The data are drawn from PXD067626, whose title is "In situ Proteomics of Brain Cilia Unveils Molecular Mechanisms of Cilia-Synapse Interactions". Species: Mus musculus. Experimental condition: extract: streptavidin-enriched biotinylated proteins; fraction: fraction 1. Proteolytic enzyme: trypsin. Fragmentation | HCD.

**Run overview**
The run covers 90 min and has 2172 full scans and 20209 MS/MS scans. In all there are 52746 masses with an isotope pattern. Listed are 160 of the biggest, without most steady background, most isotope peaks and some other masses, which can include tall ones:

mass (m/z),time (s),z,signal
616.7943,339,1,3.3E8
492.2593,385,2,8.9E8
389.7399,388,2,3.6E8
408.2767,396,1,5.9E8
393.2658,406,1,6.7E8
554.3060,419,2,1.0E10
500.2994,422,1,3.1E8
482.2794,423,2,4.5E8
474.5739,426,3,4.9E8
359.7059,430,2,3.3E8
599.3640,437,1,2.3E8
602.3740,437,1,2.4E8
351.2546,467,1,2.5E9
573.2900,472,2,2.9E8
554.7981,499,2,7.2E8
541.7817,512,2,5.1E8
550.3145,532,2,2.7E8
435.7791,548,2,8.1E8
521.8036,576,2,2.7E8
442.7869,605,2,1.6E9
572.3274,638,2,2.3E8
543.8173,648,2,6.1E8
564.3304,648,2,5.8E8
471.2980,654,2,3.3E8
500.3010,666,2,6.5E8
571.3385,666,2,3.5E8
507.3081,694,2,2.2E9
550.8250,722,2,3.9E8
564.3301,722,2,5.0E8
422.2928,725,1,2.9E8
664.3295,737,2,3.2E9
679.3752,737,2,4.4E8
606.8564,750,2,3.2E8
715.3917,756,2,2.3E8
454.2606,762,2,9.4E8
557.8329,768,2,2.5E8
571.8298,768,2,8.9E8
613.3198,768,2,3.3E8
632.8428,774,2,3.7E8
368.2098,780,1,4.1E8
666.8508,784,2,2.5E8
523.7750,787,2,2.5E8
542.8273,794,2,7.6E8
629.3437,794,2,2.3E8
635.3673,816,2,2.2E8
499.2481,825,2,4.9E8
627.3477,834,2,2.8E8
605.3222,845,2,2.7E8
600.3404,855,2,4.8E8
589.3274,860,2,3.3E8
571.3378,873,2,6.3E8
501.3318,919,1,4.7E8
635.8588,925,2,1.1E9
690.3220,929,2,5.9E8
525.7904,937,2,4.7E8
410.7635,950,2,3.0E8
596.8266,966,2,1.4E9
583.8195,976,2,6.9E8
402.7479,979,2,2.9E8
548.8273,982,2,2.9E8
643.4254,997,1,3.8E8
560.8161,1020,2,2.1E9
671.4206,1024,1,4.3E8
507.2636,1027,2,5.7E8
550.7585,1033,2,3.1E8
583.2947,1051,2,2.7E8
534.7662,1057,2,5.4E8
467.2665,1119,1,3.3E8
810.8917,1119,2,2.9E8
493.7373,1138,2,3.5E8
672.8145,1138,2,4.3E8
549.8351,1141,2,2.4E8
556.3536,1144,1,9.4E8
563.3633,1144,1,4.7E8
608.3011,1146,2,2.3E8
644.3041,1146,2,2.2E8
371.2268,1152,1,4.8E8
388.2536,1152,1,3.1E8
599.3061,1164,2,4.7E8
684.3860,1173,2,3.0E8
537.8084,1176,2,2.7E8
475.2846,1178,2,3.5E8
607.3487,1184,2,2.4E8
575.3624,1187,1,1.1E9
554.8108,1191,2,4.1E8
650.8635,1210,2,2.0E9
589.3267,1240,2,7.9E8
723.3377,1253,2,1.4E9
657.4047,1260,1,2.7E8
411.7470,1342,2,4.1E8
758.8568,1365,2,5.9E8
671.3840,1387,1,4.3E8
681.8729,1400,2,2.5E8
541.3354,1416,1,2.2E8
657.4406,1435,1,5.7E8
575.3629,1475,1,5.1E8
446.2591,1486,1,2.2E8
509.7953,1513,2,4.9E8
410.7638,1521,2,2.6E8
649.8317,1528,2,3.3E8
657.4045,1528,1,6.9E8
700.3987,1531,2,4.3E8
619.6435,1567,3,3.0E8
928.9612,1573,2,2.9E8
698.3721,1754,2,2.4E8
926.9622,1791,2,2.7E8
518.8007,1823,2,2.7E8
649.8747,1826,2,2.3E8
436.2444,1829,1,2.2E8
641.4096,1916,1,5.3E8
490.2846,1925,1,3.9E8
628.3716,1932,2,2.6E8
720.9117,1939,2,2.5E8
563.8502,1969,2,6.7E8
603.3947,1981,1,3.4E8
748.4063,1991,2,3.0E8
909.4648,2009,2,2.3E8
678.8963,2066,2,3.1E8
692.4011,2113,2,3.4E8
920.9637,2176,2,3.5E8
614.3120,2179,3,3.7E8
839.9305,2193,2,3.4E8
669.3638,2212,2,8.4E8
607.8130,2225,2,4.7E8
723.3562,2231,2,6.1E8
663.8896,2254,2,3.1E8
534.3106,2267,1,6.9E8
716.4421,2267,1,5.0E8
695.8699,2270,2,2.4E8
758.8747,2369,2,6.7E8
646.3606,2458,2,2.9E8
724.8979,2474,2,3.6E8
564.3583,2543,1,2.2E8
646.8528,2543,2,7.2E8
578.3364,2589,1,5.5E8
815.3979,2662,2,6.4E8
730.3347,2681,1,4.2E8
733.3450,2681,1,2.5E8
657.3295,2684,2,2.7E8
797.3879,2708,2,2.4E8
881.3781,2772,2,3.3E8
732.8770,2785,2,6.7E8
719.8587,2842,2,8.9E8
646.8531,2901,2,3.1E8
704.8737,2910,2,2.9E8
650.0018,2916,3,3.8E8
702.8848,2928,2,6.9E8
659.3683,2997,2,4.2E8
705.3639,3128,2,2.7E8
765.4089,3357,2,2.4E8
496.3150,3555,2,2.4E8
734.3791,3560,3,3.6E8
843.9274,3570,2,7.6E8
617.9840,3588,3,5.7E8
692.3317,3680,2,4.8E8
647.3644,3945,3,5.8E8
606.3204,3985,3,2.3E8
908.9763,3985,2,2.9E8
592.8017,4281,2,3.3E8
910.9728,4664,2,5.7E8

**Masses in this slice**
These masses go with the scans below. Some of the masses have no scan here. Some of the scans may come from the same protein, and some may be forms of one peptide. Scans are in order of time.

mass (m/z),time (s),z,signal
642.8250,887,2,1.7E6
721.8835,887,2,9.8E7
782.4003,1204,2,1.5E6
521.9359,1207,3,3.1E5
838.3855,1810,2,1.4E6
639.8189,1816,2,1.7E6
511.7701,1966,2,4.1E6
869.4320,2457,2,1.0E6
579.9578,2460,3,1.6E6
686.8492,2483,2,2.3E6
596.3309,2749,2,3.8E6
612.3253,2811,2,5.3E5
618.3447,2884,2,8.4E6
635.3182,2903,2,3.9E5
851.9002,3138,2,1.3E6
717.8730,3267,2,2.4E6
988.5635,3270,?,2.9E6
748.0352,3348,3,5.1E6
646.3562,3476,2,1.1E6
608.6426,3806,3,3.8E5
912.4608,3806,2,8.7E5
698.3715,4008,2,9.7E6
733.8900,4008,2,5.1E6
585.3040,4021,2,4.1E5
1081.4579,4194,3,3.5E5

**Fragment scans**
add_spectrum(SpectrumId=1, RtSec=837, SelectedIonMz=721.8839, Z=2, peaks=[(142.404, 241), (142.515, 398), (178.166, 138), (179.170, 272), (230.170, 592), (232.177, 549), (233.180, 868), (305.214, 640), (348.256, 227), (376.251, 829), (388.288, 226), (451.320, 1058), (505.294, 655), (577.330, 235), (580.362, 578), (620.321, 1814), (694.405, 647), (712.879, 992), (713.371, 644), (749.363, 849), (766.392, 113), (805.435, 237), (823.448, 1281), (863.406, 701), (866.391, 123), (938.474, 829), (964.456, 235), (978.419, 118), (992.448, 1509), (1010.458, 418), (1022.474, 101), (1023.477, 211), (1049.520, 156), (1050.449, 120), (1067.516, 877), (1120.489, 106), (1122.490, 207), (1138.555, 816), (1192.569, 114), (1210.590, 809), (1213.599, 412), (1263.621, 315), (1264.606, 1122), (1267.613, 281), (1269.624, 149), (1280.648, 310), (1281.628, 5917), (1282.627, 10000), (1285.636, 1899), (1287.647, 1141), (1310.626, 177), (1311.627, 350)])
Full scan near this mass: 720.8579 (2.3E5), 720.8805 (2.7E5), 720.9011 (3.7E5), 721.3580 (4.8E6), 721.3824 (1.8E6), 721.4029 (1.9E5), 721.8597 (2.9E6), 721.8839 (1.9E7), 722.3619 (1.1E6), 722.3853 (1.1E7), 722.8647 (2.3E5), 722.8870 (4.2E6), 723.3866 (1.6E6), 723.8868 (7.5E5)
Annotation: y1 +K[TMTpro] (451.320); y2 +E (580.362); y3 +N (694.405); y4 +E (823.448); y5 +D (938.474); y6 +E (1067.516); b1 +[TMTpro]-A (376.251); b2 +E (505.294); b3 +D (620.321); b4 +E (749.363); b5 +N (863.406); b6 +E (992.448); y4-H2O (805.435); a1 (348.256); a6 (964.456); p-H2O(2+) (712.879); p-NH3(2+) (713.371); whole tag (305.214)
Suggested sequence: [TMTpro]-AEDENEK[TMTpro] (almost certain)

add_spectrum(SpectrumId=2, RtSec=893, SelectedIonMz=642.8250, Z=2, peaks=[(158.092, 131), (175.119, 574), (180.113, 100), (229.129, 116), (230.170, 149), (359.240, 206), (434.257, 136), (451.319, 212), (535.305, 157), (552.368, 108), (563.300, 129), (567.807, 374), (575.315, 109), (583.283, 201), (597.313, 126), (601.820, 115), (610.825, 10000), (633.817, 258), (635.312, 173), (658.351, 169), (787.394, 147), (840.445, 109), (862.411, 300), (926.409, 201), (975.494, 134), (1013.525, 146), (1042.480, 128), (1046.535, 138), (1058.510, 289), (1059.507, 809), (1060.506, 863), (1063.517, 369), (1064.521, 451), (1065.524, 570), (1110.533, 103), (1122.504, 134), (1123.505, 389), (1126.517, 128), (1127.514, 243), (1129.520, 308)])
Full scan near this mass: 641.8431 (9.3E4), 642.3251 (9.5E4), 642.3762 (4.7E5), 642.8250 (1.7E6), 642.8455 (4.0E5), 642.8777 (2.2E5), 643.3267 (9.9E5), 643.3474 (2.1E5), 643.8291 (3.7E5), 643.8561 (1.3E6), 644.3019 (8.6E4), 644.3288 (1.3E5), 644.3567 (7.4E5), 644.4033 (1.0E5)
Annotation: y1 +R (175.119); y3 +LA (359.240); y5 +SE (575.315); b1 +[TMTpro]-E (434.257); b2 +E (563.300); b5 +M[Oxidation]SE (926.409); b7 +LA (1110.533); y1-NH3 (158.092); y2-NH3 (229.129); y6-CH4SO (658.351); y7-CH4SO (787.394); b5-CH4SO (862.411); b6-CH4SO (975.494); b7-CH4SO (1046.535); a2 (535.305); p-CH4SO(2+) (610.825); p-H2O(2+) (633.817)
Suggested sequence: [TMTpro]-EEM[Oxidation]SELAR (highly likely)

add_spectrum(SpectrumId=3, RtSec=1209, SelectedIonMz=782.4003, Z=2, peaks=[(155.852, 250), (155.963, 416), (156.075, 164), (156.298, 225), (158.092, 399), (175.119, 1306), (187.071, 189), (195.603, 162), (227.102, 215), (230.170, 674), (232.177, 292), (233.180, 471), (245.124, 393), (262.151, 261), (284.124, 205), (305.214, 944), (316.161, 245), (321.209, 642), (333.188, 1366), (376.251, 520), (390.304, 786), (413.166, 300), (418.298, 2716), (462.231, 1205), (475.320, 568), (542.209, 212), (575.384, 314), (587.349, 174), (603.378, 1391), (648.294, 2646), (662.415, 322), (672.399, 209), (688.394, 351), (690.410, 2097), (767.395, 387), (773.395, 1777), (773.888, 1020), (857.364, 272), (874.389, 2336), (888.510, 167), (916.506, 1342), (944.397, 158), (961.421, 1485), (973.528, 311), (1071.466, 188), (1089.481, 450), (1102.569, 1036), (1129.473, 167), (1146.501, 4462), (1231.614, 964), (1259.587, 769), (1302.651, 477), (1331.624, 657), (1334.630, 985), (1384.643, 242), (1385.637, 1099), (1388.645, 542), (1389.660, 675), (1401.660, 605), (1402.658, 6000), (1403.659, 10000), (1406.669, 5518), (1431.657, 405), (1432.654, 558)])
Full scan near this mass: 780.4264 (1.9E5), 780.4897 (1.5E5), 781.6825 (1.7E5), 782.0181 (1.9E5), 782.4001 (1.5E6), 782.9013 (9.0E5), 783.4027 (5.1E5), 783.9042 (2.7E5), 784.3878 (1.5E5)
Annotation: y1 +R (175.119); y2 +S (262.151); y3 +A (333.188); y4 +E (462.231); y6 +GE (648.294); y8 +PE (874.389); y9 +S (961.421); y10 +Q (1089.481); y11 +G (1146.501); b1 +[TMTpro]-L (418.298); b2 +G (475.320); b3 +Q (603.378); b4 +S (690.410); b6 +PE (916.506); b7 +G (973.528); b8 +E (1102.569); b9 +E (1231.614); b10 +A (1302.651); y1-NH3 (158.092); y2-NH3 (245.124); y3-NH3 (316.161); y8-NH3 (857.364); y9-NH3 (944.397); y10-H2O (1071.466); y11-NH3 (1129.473); b4-H2O (672.399); a1 (390.304); a3 (575.384); a4 (662.415); a6 (888.510); p-H2O(2+) (773.395); p-NH3(2+) (773.888); internal EG (187.071); internal PE (227.102); internal PEG (284.124); internal PEGE (413.166); internal PEGEE (542.209); whole tag (305.214)
Suggested sequence: [TMTpro]-LGQSPEGEEASR (almost certain)

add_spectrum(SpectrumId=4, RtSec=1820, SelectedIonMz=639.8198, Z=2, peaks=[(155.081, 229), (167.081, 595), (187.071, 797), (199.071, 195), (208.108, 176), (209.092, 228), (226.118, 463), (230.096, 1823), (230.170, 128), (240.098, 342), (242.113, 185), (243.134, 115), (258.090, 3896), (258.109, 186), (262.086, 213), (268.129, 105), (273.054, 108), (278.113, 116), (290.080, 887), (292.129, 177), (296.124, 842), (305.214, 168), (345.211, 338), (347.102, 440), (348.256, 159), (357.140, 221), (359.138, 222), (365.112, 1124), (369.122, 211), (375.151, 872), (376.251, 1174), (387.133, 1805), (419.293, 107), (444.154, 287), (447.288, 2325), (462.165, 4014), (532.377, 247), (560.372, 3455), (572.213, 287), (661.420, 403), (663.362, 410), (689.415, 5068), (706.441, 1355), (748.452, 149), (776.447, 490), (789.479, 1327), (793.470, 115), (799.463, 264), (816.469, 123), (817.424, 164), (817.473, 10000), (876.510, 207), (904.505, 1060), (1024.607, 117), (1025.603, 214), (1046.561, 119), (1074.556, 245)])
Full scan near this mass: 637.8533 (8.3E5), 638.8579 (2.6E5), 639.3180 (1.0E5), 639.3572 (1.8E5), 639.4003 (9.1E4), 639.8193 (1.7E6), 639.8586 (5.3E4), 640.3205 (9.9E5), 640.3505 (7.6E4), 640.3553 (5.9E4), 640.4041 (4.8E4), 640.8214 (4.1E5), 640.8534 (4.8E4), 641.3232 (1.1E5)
Annotation: y3 +C[Carbamidomethyl]EG (365.112); y4 +P (462.165); b1 +[TMTpro]-A (376.251); b2 +A (447.288); b3 +L (560.372); b4 +E (689.415); b5 +Q (817.473); b7 +PC[Carbamidomethyl] (1074.556); y2-H2O (187.071); y3-H2O (347.102); y4-H2O (444.154); y5-H2O (572.213); b5-H2O (799.463); a1 (348.256); a2 (419.293); a3 (532.377); a4 (661.420); a5 (789.479); a7 (1046.561); internal QP (226.118); internal PC[Carbamidomethyl]-CO (230.096); internal EQ-H2O (240.098); internal LE (243.134); internal PC[Carbamidomethyl] (258.090); internal EQ (258.109); internal C[Carbamidomethyl]E-CO (262.086); internal C[Carbamidomethyl]E (290.080); internal PC[Carbamidomethyl]E-H2O (369.122); internal PC[Carbamidomethyl]E (387.133); whole tag (305.214)
Suggested sequence: [TMTpro]-AALEQPC[Carbamidomethyl]EG (almost certain)

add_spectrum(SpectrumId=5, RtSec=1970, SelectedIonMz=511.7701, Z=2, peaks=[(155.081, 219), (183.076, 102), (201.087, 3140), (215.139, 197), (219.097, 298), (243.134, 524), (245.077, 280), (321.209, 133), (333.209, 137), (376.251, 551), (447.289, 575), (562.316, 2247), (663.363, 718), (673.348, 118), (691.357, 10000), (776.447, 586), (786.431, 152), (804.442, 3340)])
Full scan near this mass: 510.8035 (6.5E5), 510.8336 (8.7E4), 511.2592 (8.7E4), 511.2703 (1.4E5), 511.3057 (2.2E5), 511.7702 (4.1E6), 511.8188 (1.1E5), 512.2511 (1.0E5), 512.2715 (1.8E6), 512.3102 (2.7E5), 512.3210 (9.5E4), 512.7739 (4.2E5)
Annotation: y2 +EA (219.097); b1 +[TMTpro]-A (376.251); b2 +A (447.289); b3 +D (562.316); b4 +E (691.357); b5 +L (804.442); y2-H2O (201.087); b4-H2O (673.348); b5-H2O (786.431); a4 (663.363); a5 (776.447); internal EL-CO (215.139); internal EL (243.134); internal DE (245.077)
Suggested sequence: [TMTpro]-AADELEA (almost certain)

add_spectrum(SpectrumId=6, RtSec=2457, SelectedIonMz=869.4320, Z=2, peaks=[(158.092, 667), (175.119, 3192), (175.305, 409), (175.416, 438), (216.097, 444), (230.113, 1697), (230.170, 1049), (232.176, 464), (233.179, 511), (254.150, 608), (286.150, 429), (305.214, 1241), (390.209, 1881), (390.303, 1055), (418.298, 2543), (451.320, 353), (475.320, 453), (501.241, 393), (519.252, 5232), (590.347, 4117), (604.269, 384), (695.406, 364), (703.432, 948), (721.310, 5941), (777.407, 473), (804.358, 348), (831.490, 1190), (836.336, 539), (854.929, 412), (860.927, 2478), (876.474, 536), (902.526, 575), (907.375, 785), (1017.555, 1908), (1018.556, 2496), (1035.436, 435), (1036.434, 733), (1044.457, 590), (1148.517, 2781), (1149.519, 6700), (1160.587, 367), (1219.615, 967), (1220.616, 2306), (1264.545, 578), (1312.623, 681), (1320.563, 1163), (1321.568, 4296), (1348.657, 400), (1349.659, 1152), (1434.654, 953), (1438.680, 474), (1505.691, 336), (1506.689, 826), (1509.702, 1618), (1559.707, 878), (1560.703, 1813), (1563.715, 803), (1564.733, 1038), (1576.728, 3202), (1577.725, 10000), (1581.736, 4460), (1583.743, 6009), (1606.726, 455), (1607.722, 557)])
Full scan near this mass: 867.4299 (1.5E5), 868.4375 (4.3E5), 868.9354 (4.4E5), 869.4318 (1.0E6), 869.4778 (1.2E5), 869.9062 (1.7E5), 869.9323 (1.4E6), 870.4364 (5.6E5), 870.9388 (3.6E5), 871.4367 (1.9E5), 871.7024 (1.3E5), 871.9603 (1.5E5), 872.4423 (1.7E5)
Annotation: y1 +R (175.119); y3 +SQ (390.209); y4 +E (519.252); y6 +SD (721.310); y7 +D (836.336); y8 +A (907.375); y9 +Q (1035.436); y10 +L (1148.517); y12 +GD (1320.563); b1 +[TMTpro]-L (418.298); b2 +G (475.320); b3 +D (590.347); b4 +L (703.432); b5 +Q (831.490); b6 +A (902.526); b7 +D (1017.555); b9 +SD (1219.615); b10 +E (1348.657); y1-NH3 (158.092); y2-NH3 (286.150); y4-H2O (501.241); a1 (390.303); whole tag (305.214)
Suggested sequence: [TMTpro]-LGDLQADSDESQR (almost certain)

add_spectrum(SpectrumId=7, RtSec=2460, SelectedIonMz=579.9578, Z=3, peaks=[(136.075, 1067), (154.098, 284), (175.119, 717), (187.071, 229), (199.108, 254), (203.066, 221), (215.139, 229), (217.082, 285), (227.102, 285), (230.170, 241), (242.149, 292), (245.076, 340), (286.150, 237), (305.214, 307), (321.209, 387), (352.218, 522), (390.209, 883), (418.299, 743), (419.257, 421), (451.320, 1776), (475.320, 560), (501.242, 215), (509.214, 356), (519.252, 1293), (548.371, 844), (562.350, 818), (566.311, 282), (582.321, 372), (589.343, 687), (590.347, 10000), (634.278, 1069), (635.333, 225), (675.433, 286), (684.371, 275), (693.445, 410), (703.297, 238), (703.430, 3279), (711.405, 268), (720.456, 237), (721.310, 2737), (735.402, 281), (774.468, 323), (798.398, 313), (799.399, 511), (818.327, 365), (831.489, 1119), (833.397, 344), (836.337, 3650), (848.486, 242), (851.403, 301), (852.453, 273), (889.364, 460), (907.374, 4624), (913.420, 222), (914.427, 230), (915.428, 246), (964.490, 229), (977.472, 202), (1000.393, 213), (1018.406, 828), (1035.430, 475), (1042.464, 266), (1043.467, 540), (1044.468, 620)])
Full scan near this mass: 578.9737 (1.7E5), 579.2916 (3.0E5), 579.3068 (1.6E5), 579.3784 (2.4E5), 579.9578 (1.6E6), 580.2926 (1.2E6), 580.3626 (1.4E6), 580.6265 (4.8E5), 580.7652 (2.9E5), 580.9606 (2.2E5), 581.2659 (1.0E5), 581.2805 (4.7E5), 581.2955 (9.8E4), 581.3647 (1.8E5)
The same neutral mass as scan 6, at another charge and at about the same time. The peaks in common include that scan's b5, y1, y3, y4, y6, y7, y8 and y9.
Annotation: y1 +R (175.119); y3 +SQ (390.209); y4 +E (519.252); y5 +D (634.278); y6 +S (721.310); y7 +D (836.337); y8 +A (907.374); y9 +Q (1035.430); b1 +[TMTpro]-L (418.299); b2 +G (475.320); b3 +D (590.347); b4 +L (703.430); b5 +Q (831.489); y2-NH3 (286.150); y4-H2O (501.242); y6-H2O (703.297); y7-H2O (818.327); y8-H2O (889.364); y9-NH3 (1018.406); y9-H2O(2+) (509.214); a3 (562.350); a4 (675.433); internal AD (187.071); internal DS (203.066); internal ES (217.082); internal LQ (242.149); internal DE (245.076); whole tag (305.214)
Suggested sequence: [TMTpro]-LGDLQADSDESQR (almost certain)

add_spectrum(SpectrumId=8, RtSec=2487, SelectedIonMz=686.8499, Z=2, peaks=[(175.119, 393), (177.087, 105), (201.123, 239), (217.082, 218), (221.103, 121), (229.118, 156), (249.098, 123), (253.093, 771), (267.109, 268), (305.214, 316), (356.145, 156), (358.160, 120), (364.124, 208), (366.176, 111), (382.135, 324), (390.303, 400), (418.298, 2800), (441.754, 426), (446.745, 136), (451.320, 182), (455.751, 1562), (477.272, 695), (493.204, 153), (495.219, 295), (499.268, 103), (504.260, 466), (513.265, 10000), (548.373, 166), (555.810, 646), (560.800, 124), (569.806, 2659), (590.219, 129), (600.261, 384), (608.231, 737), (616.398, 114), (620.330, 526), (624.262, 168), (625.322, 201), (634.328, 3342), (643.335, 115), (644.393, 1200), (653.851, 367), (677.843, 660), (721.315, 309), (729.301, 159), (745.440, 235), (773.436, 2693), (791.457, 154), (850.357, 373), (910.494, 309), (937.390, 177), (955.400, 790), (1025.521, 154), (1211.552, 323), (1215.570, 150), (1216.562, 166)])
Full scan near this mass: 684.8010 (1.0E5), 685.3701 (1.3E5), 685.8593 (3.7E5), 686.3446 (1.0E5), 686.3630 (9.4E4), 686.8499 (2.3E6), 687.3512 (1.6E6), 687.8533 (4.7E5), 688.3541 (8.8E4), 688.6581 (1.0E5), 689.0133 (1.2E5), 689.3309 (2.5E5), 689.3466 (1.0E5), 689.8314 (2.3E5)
Annotation: y5 (600.261); y6 +E (729.301); y8 +PE (955.400); b1 +[TMTpro]-I (418.298); b3 +PE (644.393); b4 +E (773.436); b5 +H (910.494); b5(2+) (455.751); b6 +D (1025.521); b6(2+) (513.265); b7(2+) +L (569.806); b8(2+) +E (634.328); y2-H2O (217.082); y8-H2O (937.390); b5-H2O(2+) (446.745); b6-H2O(2+) (504.260); b7-H2O(2+) (560.800); b8-H2O(2+) (625.322); a1 (390.303); a3 (616.398); a4 (745.440); p-H2O(2+) (677.843); internal DL-CO (201.123); internal DL (229.118); internal EH-H2O (249.098); internal HD (253.093); internal EH (267.109); internal PEE (356.145); internal DLE (358.160); internal EHD-H2O (364.124); internal HDL (366.176); internal EHD (382.135); internal PEEH (493.204); internal EHDL (495.219); internal PEEHD (608.231); internal PEEHDL (721.315); whole tag (305.214)
Suggested sequence: [TMTpro]-IPEEHDLES (almost certain)

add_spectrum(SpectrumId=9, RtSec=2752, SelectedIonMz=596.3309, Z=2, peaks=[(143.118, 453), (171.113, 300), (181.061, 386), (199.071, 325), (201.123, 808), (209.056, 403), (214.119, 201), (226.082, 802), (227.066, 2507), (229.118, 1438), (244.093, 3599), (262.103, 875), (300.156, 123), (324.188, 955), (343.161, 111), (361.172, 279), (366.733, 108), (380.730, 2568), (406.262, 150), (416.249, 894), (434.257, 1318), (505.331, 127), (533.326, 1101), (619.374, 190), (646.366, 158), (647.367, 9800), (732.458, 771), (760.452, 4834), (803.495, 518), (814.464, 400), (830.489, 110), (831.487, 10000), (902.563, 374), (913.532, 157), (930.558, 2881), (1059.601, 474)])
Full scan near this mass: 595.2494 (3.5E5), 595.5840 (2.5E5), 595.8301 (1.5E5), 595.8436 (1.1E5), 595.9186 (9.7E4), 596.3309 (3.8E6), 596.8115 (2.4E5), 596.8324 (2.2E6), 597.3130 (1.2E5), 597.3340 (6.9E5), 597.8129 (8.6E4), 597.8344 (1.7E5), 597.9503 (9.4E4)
Annotation: y2 +EN (262.103); y3 +V (361.172); b1 +[TMTpro]-E (434.257); b2 +V (533.326); b3 +N (647.367); b4 +L (760.452); b5 +A (831.487); b6 +V (930.558); b7 +E (1059.601); y2-H2O (244.093); y3-H2O (343.161); b5-NH3 (814.464); b6-NH3 (913.532); a1 (406.262); a2 (505.331); a3 (619.374); a4 (732.458); a5 (803.495); a6 (902.563); internal AV-CO (143.118); internal AV (171.113); internal VE-CO (201.123); internal VN (214.119); internal VE (229.118); internal AVE (300.156)
Suggested sequence: [TMTpro]-EVNLAVEN (almost certain)

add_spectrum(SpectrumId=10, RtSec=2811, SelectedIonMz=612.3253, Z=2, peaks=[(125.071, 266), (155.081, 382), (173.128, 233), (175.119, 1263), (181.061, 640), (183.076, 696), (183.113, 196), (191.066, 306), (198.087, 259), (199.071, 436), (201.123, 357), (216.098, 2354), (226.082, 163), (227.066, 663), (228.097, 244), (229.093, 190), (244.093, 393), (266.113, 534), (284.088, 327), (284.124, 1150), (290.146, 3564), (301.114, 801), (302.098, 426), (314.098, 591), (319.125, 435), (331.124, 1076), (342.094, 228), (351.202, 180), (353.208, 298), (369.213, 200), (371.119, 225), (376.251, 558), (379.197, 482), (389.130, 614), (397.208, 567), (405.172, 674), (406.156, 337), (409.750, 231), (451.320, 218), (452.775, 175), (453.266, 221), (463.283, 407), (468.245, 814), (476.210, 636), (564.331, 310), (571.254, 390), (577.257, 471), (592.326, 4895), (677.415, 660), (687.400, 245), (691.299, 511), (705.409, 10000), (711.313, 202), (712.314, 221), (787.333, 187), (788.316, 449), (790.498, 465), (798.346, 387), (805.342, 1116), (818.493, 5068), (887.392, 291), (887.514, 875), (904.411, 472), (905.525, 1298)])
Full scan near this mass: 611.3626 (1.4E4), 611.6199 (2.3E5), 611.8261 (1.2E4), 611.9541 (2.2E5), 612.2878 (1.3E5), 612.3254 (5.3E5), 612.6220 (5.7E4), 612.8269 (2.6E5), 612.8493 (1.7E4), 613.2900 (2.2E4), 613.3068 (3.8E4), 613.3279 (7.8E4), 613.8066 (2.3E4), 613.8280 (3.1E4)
Annotation: y2 +DG (191.066); y3 +Q (319.125); y4 +S (406.156); b1 +[TMTpro]-A (376.251); b2 +S (463.283); b3 +E (592.326); b4 +L (705.409); b5 +L (818.493); b6 +S (905.525); y3-H2O (301.114); y3-NH3 (302.098); y4-NH3 (389.130); b4-H2O (687.400); b6-H2O (887.514); a3 (564.331); a4 (677.415); a5 (790.498); internal LS-CO (173.128); internal LS-H2O (183.113); internal SQ-H2O (198.087); internal LS (201.123); internal SQ (216.098); internal QD (244.093); internal SQD (331.124)
Suggested sequence: [TMTpro]-ASELLSQDG (almost certain)

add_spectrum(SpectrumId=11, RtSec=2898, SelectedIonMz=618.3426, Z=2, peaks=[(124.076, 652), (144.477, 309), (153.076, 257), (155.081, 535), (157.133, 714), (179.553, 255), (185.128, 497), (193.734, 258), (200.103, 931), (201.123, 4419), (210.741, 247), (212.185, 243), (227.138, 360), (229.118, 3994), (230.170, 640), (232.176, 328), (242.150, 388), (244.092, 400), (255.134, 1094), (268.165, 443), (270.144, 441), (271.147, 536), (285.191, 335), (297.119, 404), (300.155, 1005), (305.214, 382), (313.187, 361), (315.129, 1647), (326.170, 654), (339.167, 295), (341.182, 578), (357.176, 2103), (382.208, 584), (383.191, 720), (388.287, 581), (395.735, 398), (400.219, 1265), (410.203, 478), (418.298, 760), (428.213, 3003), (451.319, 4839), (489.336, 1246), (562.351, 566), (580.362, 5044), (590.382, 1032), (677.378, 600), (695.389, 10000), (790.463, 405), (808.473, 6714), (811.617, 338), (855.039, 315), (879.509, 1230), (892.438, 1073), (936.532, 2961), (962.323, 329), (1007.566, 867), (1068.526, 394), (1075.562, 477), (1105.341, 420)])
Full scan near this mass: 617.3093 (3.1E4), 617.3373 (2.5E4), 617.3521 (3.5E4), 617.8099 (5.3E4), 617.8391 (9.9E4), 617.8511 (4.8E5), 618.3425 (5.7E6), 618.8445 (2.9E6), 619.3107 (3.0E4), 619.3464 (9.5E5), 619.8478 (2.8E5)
Annotation: y1 +K[TMTpro] (451.319); y2 +E (580.362); y3 +D (695.389); y4 +L (808.473); y5 +A (879.509); y6 +G (936.532); y7 +A (1007.566); b2 +DL (229.118); b3 +A (300.155); b4 +G (357.176); b5 +A (428.213); y2-H2O (562.351); y3-H2O (677.378); y4-H2O (790.463); y4-H2O(2+) (395.735); b4-H2O (339.167); b5-H2O (410.203); a2 (201.123); a5 (400.219); internal LA-CO (157.133); internal LA (185.128); internal AGA (200.103); internal LAG (242.150); internal LAGA (313.187); whole tag (305.214)
Suggested sequence: DLAGALDEK[TMTpro] (almost certain)

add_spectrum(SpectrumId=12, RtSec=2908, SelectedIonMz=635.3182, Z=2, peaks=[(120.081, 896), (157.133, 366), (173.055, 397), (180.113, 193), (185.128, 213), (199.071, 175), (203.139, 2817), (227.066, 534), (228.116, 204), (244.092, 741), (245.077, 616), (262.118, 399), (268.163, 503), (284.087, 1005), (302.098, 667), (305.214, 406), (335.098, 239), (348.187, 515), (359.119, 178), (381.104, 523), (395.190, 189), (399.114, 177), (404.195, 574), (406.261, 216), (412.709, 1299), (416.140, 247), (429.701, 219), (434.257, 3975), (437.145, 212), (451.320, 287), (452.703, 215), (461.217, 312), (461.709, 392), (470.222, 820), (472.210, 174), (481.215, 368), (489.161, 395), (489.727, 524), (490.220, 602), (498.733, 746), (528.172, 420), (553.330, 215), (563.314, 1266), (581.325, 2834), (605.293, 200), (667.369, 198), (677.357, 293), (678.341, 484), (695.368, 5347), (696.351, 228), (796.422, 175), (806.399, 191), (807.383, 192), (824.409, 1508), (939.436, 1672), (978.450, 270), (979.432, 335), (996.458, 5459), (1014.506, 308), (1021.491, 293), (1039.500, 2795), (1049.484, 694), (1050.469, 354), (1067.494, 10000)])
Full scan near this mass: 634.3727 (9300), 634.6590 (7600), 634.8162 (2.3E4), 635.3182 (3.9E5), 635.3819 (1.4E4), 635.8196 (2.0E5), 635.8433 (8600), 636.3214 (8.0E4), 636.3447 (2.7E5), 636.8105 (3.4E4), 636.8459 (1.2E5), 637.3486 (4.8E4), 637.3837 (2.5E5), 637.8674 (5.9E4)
Annotation: y2 +LA (203.139); b1 +[TMTpro]-E (434.257); b2 +F (581.325); b3 +N (695.368); b4 +E (824.409); b5 +D (939.436); b6 +G (996.458); b7 +A (1067.494); y2-H2O (185.128); b2-H2O (563.314); b3-H2O (677.357); b3-NH3 (678.341); b4-H2O (806.399); b4-NH3 (807.383); b6-H2O (978.450); b6-NH3 (979.432); b7-H2O (1049.484); b7-NH3 (1050.469); a1 (406.261); a2 (553.330); a3 (667.369); a7 (1039.500); internal DG (173.055); internal ED-H2O (227.066); internal NE (244.092); internal ED (245.077); internal FN (262.118); internal EDG-H2O (284.087); internal EDG (302.098); internal NED (359.119); internal NEDG (416.140); F immonium (120.081); whole tag (305.214)
Suggested sequence: [TMTpro]-EFNEDGALA (almost certain)

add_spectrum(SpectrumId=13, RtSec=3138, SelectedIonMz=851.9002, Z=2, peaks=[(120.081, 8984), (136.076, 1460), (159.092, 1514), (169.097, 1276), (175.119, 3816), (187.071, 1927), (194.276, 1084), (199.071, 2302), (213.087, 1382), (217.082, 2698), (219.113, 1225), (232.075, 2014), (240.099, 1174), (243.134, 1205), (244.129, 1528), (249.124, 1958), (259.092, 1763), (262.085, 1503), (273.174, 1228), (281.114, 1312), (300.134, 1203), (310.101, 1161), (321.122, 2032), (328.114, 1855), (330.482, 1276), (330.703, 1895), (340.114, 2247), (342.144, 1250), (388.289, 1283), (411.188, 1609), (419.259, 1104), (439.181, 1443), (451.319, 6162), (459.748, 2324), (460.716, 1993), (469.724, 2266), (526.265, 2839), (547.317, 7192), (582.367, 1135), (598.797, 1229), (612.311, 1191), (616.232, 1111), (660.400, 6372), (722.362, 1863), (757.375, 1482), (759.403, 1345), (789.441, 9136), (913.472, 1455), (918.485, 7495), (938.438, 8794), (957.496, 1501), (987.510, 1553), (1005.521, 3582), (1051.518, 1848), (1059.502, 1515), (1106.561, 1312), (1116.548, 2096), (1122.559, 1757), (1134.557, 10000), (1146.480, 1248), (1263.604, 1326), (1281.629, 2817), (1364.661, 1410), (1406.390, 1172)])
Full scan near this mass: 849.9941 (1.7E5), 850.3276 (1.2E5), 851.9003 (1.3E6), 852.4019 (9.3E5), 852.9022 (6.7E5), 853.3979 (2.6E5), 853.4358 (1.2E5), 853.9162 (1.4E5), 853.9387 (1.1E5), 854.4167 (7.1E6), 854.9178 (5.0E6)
Annotation: y3 +C[Carbamidomethyl]AA (321.122); b1 +[TMTpro]-N (419.259); b2 +Q (547.317); b3 +L (660.400); b4 +E (789.441); b5 +E (918.485); b6 +S (1005.521); b7 +E (1134.557); b8 +F (1281.629); b6-H2O (987.510); b7-H2O (1116.548); b8-H2O (1263.604); b9-H2O (1364.661); a7 (1106.561); internal ES-H2O (199.071); internal ES (217.082); internal C[Carbamidomethyl]A (232.075); internal LE (243.134); internal FT (249.124); internal EE (259.092); internal TC[Carbamidomethyl] (262.085); F immonium (120.081)
Suggested sequence: [TMTpro]-NQLEESEFTC[Carbamidomethyl]AA (almost certain)

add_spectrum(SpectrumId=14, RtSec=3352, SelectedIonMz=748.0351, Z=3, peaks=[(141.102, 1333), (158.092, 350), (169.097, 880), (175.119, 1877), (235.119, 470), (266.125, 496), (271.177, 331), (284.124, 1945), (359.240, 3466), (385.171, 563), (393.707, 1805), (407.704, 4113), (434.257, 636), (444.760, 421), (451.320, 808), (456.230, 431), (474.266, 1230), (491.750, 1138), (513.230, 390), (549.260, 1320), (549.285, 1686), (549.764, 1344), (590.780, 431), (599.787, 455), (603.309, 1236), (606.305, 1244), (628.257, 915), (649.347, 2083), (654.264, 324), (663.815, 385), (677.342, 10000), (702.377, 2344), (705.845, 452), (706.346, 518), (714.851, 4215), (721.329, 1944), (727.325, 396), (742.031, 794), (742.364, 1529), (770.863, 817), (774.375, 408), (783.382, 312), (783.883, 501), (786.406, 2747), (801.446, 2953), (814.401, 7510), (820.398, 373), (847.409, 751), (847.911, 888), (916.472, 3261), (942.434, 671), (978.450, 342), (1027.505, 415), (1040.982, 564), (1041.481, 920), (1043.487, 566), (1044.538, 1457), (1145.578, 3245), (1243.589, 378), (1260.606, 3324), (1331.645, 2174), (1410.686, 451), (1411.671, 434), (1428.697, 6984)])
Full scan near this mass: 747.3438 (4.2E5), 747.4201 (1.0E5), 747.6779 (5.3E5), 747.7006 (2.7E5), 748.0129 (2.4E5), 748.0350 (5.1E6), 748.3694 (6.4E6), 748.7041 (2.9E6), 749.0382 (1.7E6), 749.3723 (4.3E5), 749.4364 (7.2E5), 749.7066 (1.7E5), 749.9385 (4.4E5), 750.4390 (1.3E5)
Annotation: y1 +R (175.119); y3 +AL (359.240); y4 +D (474.266); y5 +E (603.309); y6 +V (702.377); y7 +V (801.446); y8 +D (916.472); y9 +Q (1044.538); y10 +T (1145.578); y11 +D (1260.606); y12 +A (1331.645); y13 +P (1428.697); y13(2+) (714.851); y14(2+) +H (783.382); y16(2+) +GA (847.409); b1 +[TMTpro]-E (434.257); b2 +D (549.285); b3 +G (606.305); b4 +A (677.342); b5 +H (814.401); b5(2+) (407.704); b6(2+) +P (456.230); b7(2+) +A (491.750); b8(2+) +D (549.260); b9(2+) +T (599.787); b10(2+) +Q (663.815); b11(2+) +D (721.329); b12(2+) +V (770.863); b13(2+) +V (820.398); b15(2+) +ED (942.434); y1-NH3 (158.092); y2-NH3 (271.177); y9-NH3 (1027.505); y11-NH3 (1243.589); y13-H2O (1410.686); y13-NH3 (1411.671); y13-H2O(2+) (705.845); y14-H2O(2+) (774.375); b9-H2O(2+) (590.780); a4 (649.347); a5 (786.406); p-H2O(3+) (742.031); p-NH3(3+) (742.364); internal PA-CO (141.102); internal PA (169.097); internal HP (235.119); internal GAH (266.125); internal PAD (284.124); internal PADT (385.171); internal PADTQ (513.230); internal PADTQD (628.257); b8(2+) iso1 (549.764); y13-H2O(2+) iso1 (706.346); y14(2+) iso1 (783.883); y16(2+) iso1 (847.911)
Suggested sequence: [TMTpro]-EDGAHPADTQDVVEDALR (almost certain)

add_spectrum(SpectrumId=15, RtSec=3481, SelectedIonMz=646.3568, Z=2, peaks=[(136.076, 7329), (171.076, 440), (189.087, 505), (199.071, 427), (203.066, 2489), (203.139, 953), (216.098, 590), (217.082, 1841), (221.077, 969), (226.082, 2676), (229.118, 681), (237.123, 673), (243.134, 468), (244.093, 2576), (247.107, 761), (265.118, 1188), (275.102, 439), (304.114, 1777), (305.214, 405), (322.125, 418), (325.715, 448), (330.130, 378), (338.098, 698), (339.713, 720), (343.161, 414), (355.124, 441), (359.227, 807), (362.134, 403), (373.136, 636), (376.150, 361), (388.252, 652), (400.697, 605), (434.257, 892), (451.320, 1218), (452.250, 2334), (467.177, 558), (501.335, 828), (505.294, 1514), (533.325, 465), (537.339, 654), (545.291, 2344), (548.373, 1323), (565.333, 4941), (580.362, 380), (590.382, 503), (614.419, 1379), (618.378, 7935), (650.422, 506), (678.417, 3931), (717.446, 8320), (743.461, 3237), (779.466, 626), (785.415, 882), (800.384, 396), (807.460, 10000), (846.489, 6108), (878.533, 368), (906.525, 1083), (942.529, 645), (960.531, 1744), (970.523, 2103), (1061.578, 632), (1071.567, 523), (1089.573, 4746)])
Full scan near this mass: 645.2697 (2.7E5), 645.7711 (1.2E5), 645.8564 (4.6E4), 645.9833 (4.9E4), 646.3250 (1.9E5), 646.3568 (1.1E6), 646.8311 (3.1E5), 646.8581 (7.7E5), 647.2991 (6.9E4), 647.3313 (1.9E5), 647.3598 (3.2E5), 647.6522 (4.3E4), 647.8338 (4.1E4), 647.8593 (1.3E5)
Annotation: y2 +IA (203.139); b1 +[TMTpro]-E (434.257); b2 +A (505.294); b3 +L (618.378); b4 +V (717.446); b5 +E (846.489); b6 +N (960.531); b7 +E (1089.573); b6-H2O (942.529); b7-H2O (1071.567); a3 (590.382); a7 (1061.578); internal VEN (343.161); internal ENE-H2O (355.124); internal ENE (373.136); whole tag (305.214)
Suggested sequence: [TMTpro]-EALVENEIA (almost certain)

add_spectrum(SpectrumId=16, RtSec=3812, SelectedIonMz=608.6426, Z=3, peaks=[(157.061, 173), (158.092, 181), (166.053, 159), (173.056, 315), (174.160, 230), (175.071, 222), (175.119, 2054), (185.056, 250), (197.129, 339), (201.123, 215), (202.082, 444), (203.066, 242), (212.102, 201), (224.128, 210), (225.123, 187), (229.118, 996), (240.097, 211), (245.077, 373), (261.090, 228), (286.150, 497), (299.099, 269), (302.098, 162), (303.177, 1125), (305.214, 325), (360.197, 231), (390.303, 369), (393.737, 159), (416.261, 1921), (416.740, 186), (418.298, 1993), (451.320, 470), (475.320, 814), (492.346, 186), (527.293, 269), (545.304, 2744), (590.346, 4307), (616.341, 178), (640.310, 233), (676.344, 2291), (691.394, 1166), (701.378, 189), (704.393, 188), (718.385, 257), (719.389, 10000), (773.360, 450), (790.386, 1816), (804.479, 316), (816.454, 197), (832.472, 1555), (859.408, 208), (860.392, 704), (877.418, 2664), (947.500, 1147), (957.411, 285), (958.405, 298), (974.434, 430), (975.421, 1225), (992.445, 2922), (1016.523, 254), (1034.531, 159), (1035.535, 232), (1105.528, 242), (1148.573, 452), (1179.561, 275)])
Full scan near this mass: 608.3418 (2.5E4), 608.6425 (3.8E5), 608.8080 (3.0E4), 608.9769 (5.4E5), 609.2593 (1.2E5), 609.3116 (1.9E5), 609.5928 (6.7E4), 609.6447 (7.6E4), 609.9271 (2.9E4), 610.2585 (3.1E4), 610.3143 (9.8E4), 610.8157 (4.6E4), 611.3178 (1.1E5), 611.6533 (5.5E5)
Annotation: y1 +R (175.119); y2 +Q (303.177); y3 +L (416.261); y4 +E (545.304); y5 +M (676.344); y6 +N (790.386); y7 +S (877.418); y8 +D (992.445); y9 +L (1105.528); b1 +[TMTpro]-I (418.298); b2 +G (475.320); b3 +D (590.346); b4 +E (719.389); b5 +L (832.472); b6 +D (947.500); b7 +S (1034.531); b8 +N (1148.573); y1-NH3 (158.092); y2-NH3 (286.150); y4-H2O (527.293); y6-NH3 (773.360); y7-H2O (859.408); y7-NH3 (860.392); y8-H2O (974.434); y8-NH3 (975.421); b4-H2O (701.378); b7-H2O (1016.523); a1 (390.303); a4 (691.394); a5 (804.479); internal GD (173.056); internal DS-CO (175.071); internal DS-H2O (185.056); internal LD-CO (201.123); internal SN (202.082); internal DS (203.066); internal LD (229.118); internal DE (245.077); internal ME (261.090); internal GDE (302.098); whole tag (305.214)
Suggested sequence: [TMTpro]-IGDELDSNMELQR (almost certain)

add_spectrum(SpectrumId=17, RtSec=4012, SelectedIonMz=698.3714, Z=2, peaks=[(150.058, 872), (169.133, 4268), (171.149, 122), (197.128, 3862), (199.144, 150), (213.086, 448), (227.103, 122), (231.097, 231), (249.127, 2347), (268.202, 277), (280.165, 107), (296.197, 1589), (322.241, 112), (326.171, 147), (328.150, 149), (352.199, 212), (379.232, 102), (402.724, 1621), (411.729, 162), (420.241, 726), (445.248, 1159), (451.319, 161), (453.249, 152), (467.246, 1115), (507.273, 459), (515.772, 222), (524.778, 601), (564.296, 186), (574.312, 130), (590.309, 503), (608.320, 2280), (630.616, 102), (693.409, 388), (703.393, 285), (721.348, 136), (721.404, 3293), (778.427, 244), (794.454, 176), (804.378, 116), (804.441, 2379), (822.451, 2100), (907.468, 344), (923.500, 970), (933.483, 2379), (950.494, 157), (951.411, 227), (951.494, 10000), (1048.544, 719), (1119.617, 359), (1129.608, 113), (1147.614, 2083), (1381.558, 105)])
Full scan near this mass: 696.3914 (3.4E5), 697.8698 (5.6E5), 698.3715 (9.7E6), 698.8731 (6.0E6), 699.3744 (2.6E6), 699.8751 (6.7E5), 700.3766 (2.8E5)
Annotation: y1 +M (150.058); y2 +V (249.127); y4 +PV (445.248); b1 +[TMTpro]-D (420.241); b2 +S (507.273); b3 +T (608.320); b4 +L (721.404); b5 +T (822.451); b6 +E (951.494); b7 +P (1048.544); b8 +V (1147.614); b3-H2O (590.309); b4-H2O (703.393); b5-H2O (804.441); b6-H2O (933.483); b8-H2O (1129.608); a4 (693.409); a5 (794.454); a6 (923.500); a8 (1119.617); internal PV-CO (169.133); internal VV-CO (171.149); internal PV (197.128); internal VV (199.144); internal TE-H2O (213.086); internal EP (227.103); internal TE (231.097); internal PVV (296.197); internal EPV (326.171); internal TEP (328.150)
Suggested sequence: [TMTpro]-DSTLTEPVVM (almost certain)

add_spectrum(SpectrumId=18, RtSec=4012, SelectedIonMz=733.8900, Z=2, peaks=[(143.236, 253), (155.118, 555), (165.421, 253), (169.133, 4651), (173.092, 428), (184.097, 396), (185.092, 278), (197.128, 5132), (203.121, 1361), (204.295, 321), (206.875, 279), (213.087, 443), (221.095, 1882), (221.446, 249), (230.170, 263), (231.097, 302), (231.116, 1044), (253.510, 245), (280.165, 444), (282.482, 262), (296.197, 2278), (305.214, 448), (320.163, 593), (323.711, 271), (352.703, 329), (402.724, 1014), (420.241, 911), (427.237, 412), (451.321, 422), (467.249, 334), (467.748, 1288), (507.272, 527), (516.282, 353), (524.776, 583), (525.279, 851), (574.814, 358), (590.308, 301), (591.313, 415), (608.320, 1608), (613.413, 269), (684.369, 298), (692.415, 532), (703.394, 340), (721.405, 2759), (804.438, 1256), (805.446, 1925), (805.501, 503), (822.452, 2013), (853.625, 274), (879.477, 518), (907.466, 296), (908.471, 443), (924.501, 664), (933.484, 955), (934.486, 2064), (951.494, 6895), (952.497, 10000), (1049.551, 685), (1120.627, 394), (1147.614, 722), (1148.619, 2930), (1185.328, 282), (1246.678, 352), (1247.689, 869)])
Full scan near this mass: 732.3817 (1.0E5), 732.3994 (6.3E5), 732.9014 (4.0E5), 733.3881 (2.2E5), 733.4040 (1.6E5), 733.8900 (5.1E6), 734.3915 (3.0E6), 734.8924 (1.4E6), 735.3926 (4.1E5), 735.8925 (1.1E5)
Compared with scan 17, this peptide measures about 71.04 Da heavier. The two peak together, so the shorter may have broken off the longer in the ion source. The peaks in common include that scan's b1, b2, b3, b4, b5, b6 and b8. Shifted by that mass: that scan's y1 to 221.095 (y2 here), y2 to 320.163 (y3 here), y4 to 516.282 (y5 here).
Annotation: y2 +MA (221.095); y3 +V (320.163); y5 +PV (516.282); b1 +[TMTpro]-D (420.241); b2 +S (507.272); b3 +T (608.320); b4 +L (721.405); b5 +T (822.452); b6 +E (951.494); b8 +PV (1147.614); b9 +V (1246.678); b3-H2O (590.308); b4-H2O (703.394); b5-H2O (804.438); b6-H2O (933.484); internal PVV (296.197); internal PVVM (427.237); whole tag (305.214)
Suggested sequence: [TMTpro]-DSTLTEPVVMA (almost certain)

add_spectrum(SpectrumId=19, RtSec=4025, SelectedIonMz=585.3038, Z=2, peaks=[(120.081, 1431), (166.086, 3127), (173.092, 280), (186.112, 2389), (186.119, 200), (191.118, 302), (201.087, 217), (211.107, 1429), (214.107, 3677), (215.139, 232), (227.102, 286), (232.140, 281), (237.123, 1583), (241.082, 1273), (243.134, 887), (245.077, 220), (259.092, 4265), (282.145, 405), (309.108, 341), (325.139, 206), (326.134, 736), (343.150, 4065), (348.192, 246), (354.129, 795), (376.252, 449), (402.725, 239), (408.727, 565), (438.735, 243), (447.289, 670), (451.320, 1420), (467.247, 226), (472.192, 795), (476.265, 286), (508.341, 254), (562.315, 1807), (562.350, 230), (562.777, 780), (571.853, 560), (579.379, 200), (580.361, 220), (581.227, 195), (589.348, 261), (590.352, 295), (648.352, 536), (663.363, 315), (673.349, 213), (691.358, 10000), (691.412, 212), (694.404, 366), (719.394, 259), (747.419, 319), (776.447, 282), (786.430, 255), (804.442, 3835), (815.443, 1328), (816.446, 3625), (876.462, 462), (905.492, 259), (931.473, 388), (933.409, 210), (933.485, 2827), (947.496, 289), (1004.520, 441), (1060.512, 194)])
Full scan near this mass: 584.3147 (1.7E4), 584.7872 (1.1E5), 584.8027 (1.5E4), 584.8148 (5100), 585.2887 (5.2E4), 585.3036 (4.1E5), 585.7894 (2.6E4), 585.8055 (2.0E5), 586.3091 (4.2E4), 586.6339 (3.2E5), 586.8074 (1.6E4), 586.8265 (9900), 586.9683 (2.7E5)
Against scan 5, the neutral mass is about 147.07 Da heavier. Recurring here: that scan's b1, b2, b3, b4 and b5.
Annotation: y1 +F (166.086); y2 +A (237.123); b1 +[TMTpro]-A (376.252); b2 +A (447.289); b3 +D (562.315); b4 +E (691.358); b5 +L (804.442); b6 +E (933.485); b7 +A (1004.520); b4-H2O (673.349); b5-H2O (786.430); a4 (663.363); a5 (776.447); a6 (905.492); internal EA-CO (173.092); internal EA (201.087); internal EL-CO (215.139); internal EL (243.134); internal DE (245.077); F immonium (120.081)
Suggested sequence: [TMTpro]-AADELEAF (almost certain)

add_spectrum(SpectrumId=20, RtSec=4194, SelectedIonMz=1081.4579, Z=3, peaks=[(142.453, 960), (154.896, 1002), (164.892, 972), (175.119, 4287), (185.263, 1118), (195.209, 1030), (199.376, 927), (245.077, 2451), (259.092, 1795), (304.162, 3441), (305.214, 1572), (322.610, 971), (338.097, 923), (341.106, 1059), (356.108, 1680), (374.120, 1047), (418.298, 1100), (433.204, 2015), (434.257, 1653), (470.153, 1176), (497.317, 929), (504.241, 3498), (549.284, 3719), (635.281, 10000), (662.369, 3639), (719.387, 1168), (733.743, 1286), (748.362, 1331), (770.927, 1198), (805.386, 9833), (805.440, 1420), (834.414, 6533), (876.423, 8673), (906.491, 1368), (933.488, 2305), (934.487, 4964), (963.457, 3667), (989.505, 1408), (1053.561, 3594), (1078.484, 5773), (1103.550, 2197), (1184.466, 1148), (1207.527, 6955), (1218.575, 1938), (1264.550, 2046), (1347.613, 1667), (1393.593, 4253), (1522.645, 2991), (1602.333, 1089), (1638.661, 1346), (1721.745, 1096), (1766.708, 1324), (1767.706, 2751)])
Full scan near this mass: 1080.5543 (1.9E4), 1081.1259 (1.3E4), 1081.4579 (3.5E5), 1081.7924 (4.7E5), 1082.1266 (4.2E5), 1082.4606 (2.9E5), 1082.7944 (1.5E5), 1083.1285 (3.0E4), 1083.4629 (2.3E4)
Annotation: y1 +R (175.119); y2 +E (304.162); y3 +E (433.204); y4 +A (504.241); y5 +M (635.281); y6 +I (748.362); y7 +G (805.386); y8 +A (876.423); y9 +L (989.505); y10 +N (1103.550); y11 +D (1218.575); y12 +E (1347.613); b1 +[TMTpro]-E (434.257); b2 +D (549.284); b3 +I (662.369); b4 +G (719.387); b5 +D (834.414); b6 +E (963.457); b7 +D (1078.484); b8 +E (1207.527); b9 +G (1264.550); b10 +E (1393.593); b11 +E (1522.645); b13 +DE (1766.708); internal DE (245.077); internal EE (259.092); internal EDE-H2O (356.108); internal EDE (374.120); whole tag (305.214); b13 iso1 (1767.706)
Suggested sequence: [TMTpro]-EDIGDEDEGEEDEEEDNLAGIMAEER (almost certain)

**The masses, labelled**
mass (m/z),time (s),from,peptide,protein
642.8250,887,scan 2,[TMTpro]-EEM[Oxidation]SELAR,Myo18a
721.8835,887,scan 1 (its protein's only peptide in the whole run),[TMTpro]-AEDENEK[TMTpro],Ecpas (rests on one peptide)
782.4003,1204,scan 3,[TMTpro]-LGQSPEGEEASR,Pnck
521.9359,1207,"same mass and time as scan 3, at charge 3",[TMTpro]-LGQSPEGEEASR,Pnck
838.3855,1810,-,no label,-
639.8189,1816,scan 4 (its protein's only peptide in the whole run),[TMTpro]-AALEQPC[Carbamidomethyl]EG,Cplx2 (rests on one peptide)
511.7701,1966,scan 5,[TMTpro]-AADELEA,Rabl6
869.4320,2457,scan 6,[TMTpro]-LGDLQADSDESQR,Myo18a
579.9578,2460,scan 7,[TMTpro]-LGDLQADSDESQR,Myo18a
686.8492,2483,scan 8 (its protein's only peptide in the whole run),[TMTpro]-IPEEHDLES,Rptor (rests on one peptide)
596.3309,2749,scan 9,[TMTpro]-EVNLAVEN,Aldh9a1
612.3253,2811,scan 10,[TMTpro]-ASELLSQDG,Ppp2r5c
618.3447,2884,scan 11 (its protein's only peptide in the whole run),DLAGALDEK[TMTpro],Arl8a (rests on one peptide)
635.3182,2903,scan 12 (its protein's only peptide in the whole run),[TMTpro]-EFNEDGALA,Syncrip (rests on one peptide)
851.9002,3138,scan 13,[TMTpro]-NQLEESEFTC[Carbamidomethyl]AA,Myo18a
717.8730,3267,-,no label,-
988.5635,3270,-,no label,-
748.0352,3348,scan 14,[TMTpro]-EDGAHPADTQDVVEDALR,Tmx4
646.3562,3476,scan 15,[TMTpro]-EALVENEIA,Pnck
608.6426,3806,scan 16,[TMTpro]-IGDELDSNMELQR,Bax
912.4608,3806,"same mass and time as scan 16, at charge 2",[TMTpro]-IGDELDSNMELQR,Bax
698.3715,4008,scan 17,[TMTpro]-DSTLTEPVVM,Ppp2r5c
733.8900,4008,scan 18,[TMTpro]-DSTLTEPVVMA,Ppp2r5c
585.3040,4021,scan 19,[TMTpro]-AADELEAF,Rabl6
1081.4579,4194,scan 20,[TMTpro]-EDIGDEDEGEEDEEEDNLAGIMAEER,Tmx4

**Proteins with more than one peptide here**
- Scans 2, 6, 7 and 13: 3 peptides of Unconventional myosin-XVIIIa (Myo18a, Q9JMH9). These scans cover residues 1407-1419, 1686-1697 and 1881-1888 of its 2050 residues.
- Scans 3 and 15: 2 peptides of Calcium/calmodulin-dependent protein kinase type 1B (Pnck, Q9QYK9). These scans cover residues 55-63 and 313-324 of its 343 residues.
- Scans 5 and 19: 2 peptides of Rab-like protein 6 (Rabl6, Q5U3K5). These scans cover residues 699-706 of its 725 residues.
- Scans 10, 17 and 18: 3 peptides of Serine/threonine-protein phosphatase 2A 56 kDa regulatory subunit gamma isoform (Ppp2r5c, Q60996). These scans cover residues 278-288 and 515-523 of its 524 residues.
- Scans 14 and 20: 2 peptides of Thioredoxin-related transmembrane protein 4 (Tmx4, Q8C0L0). These scans cover residues 264-289 and 307-324 of its 335 residues.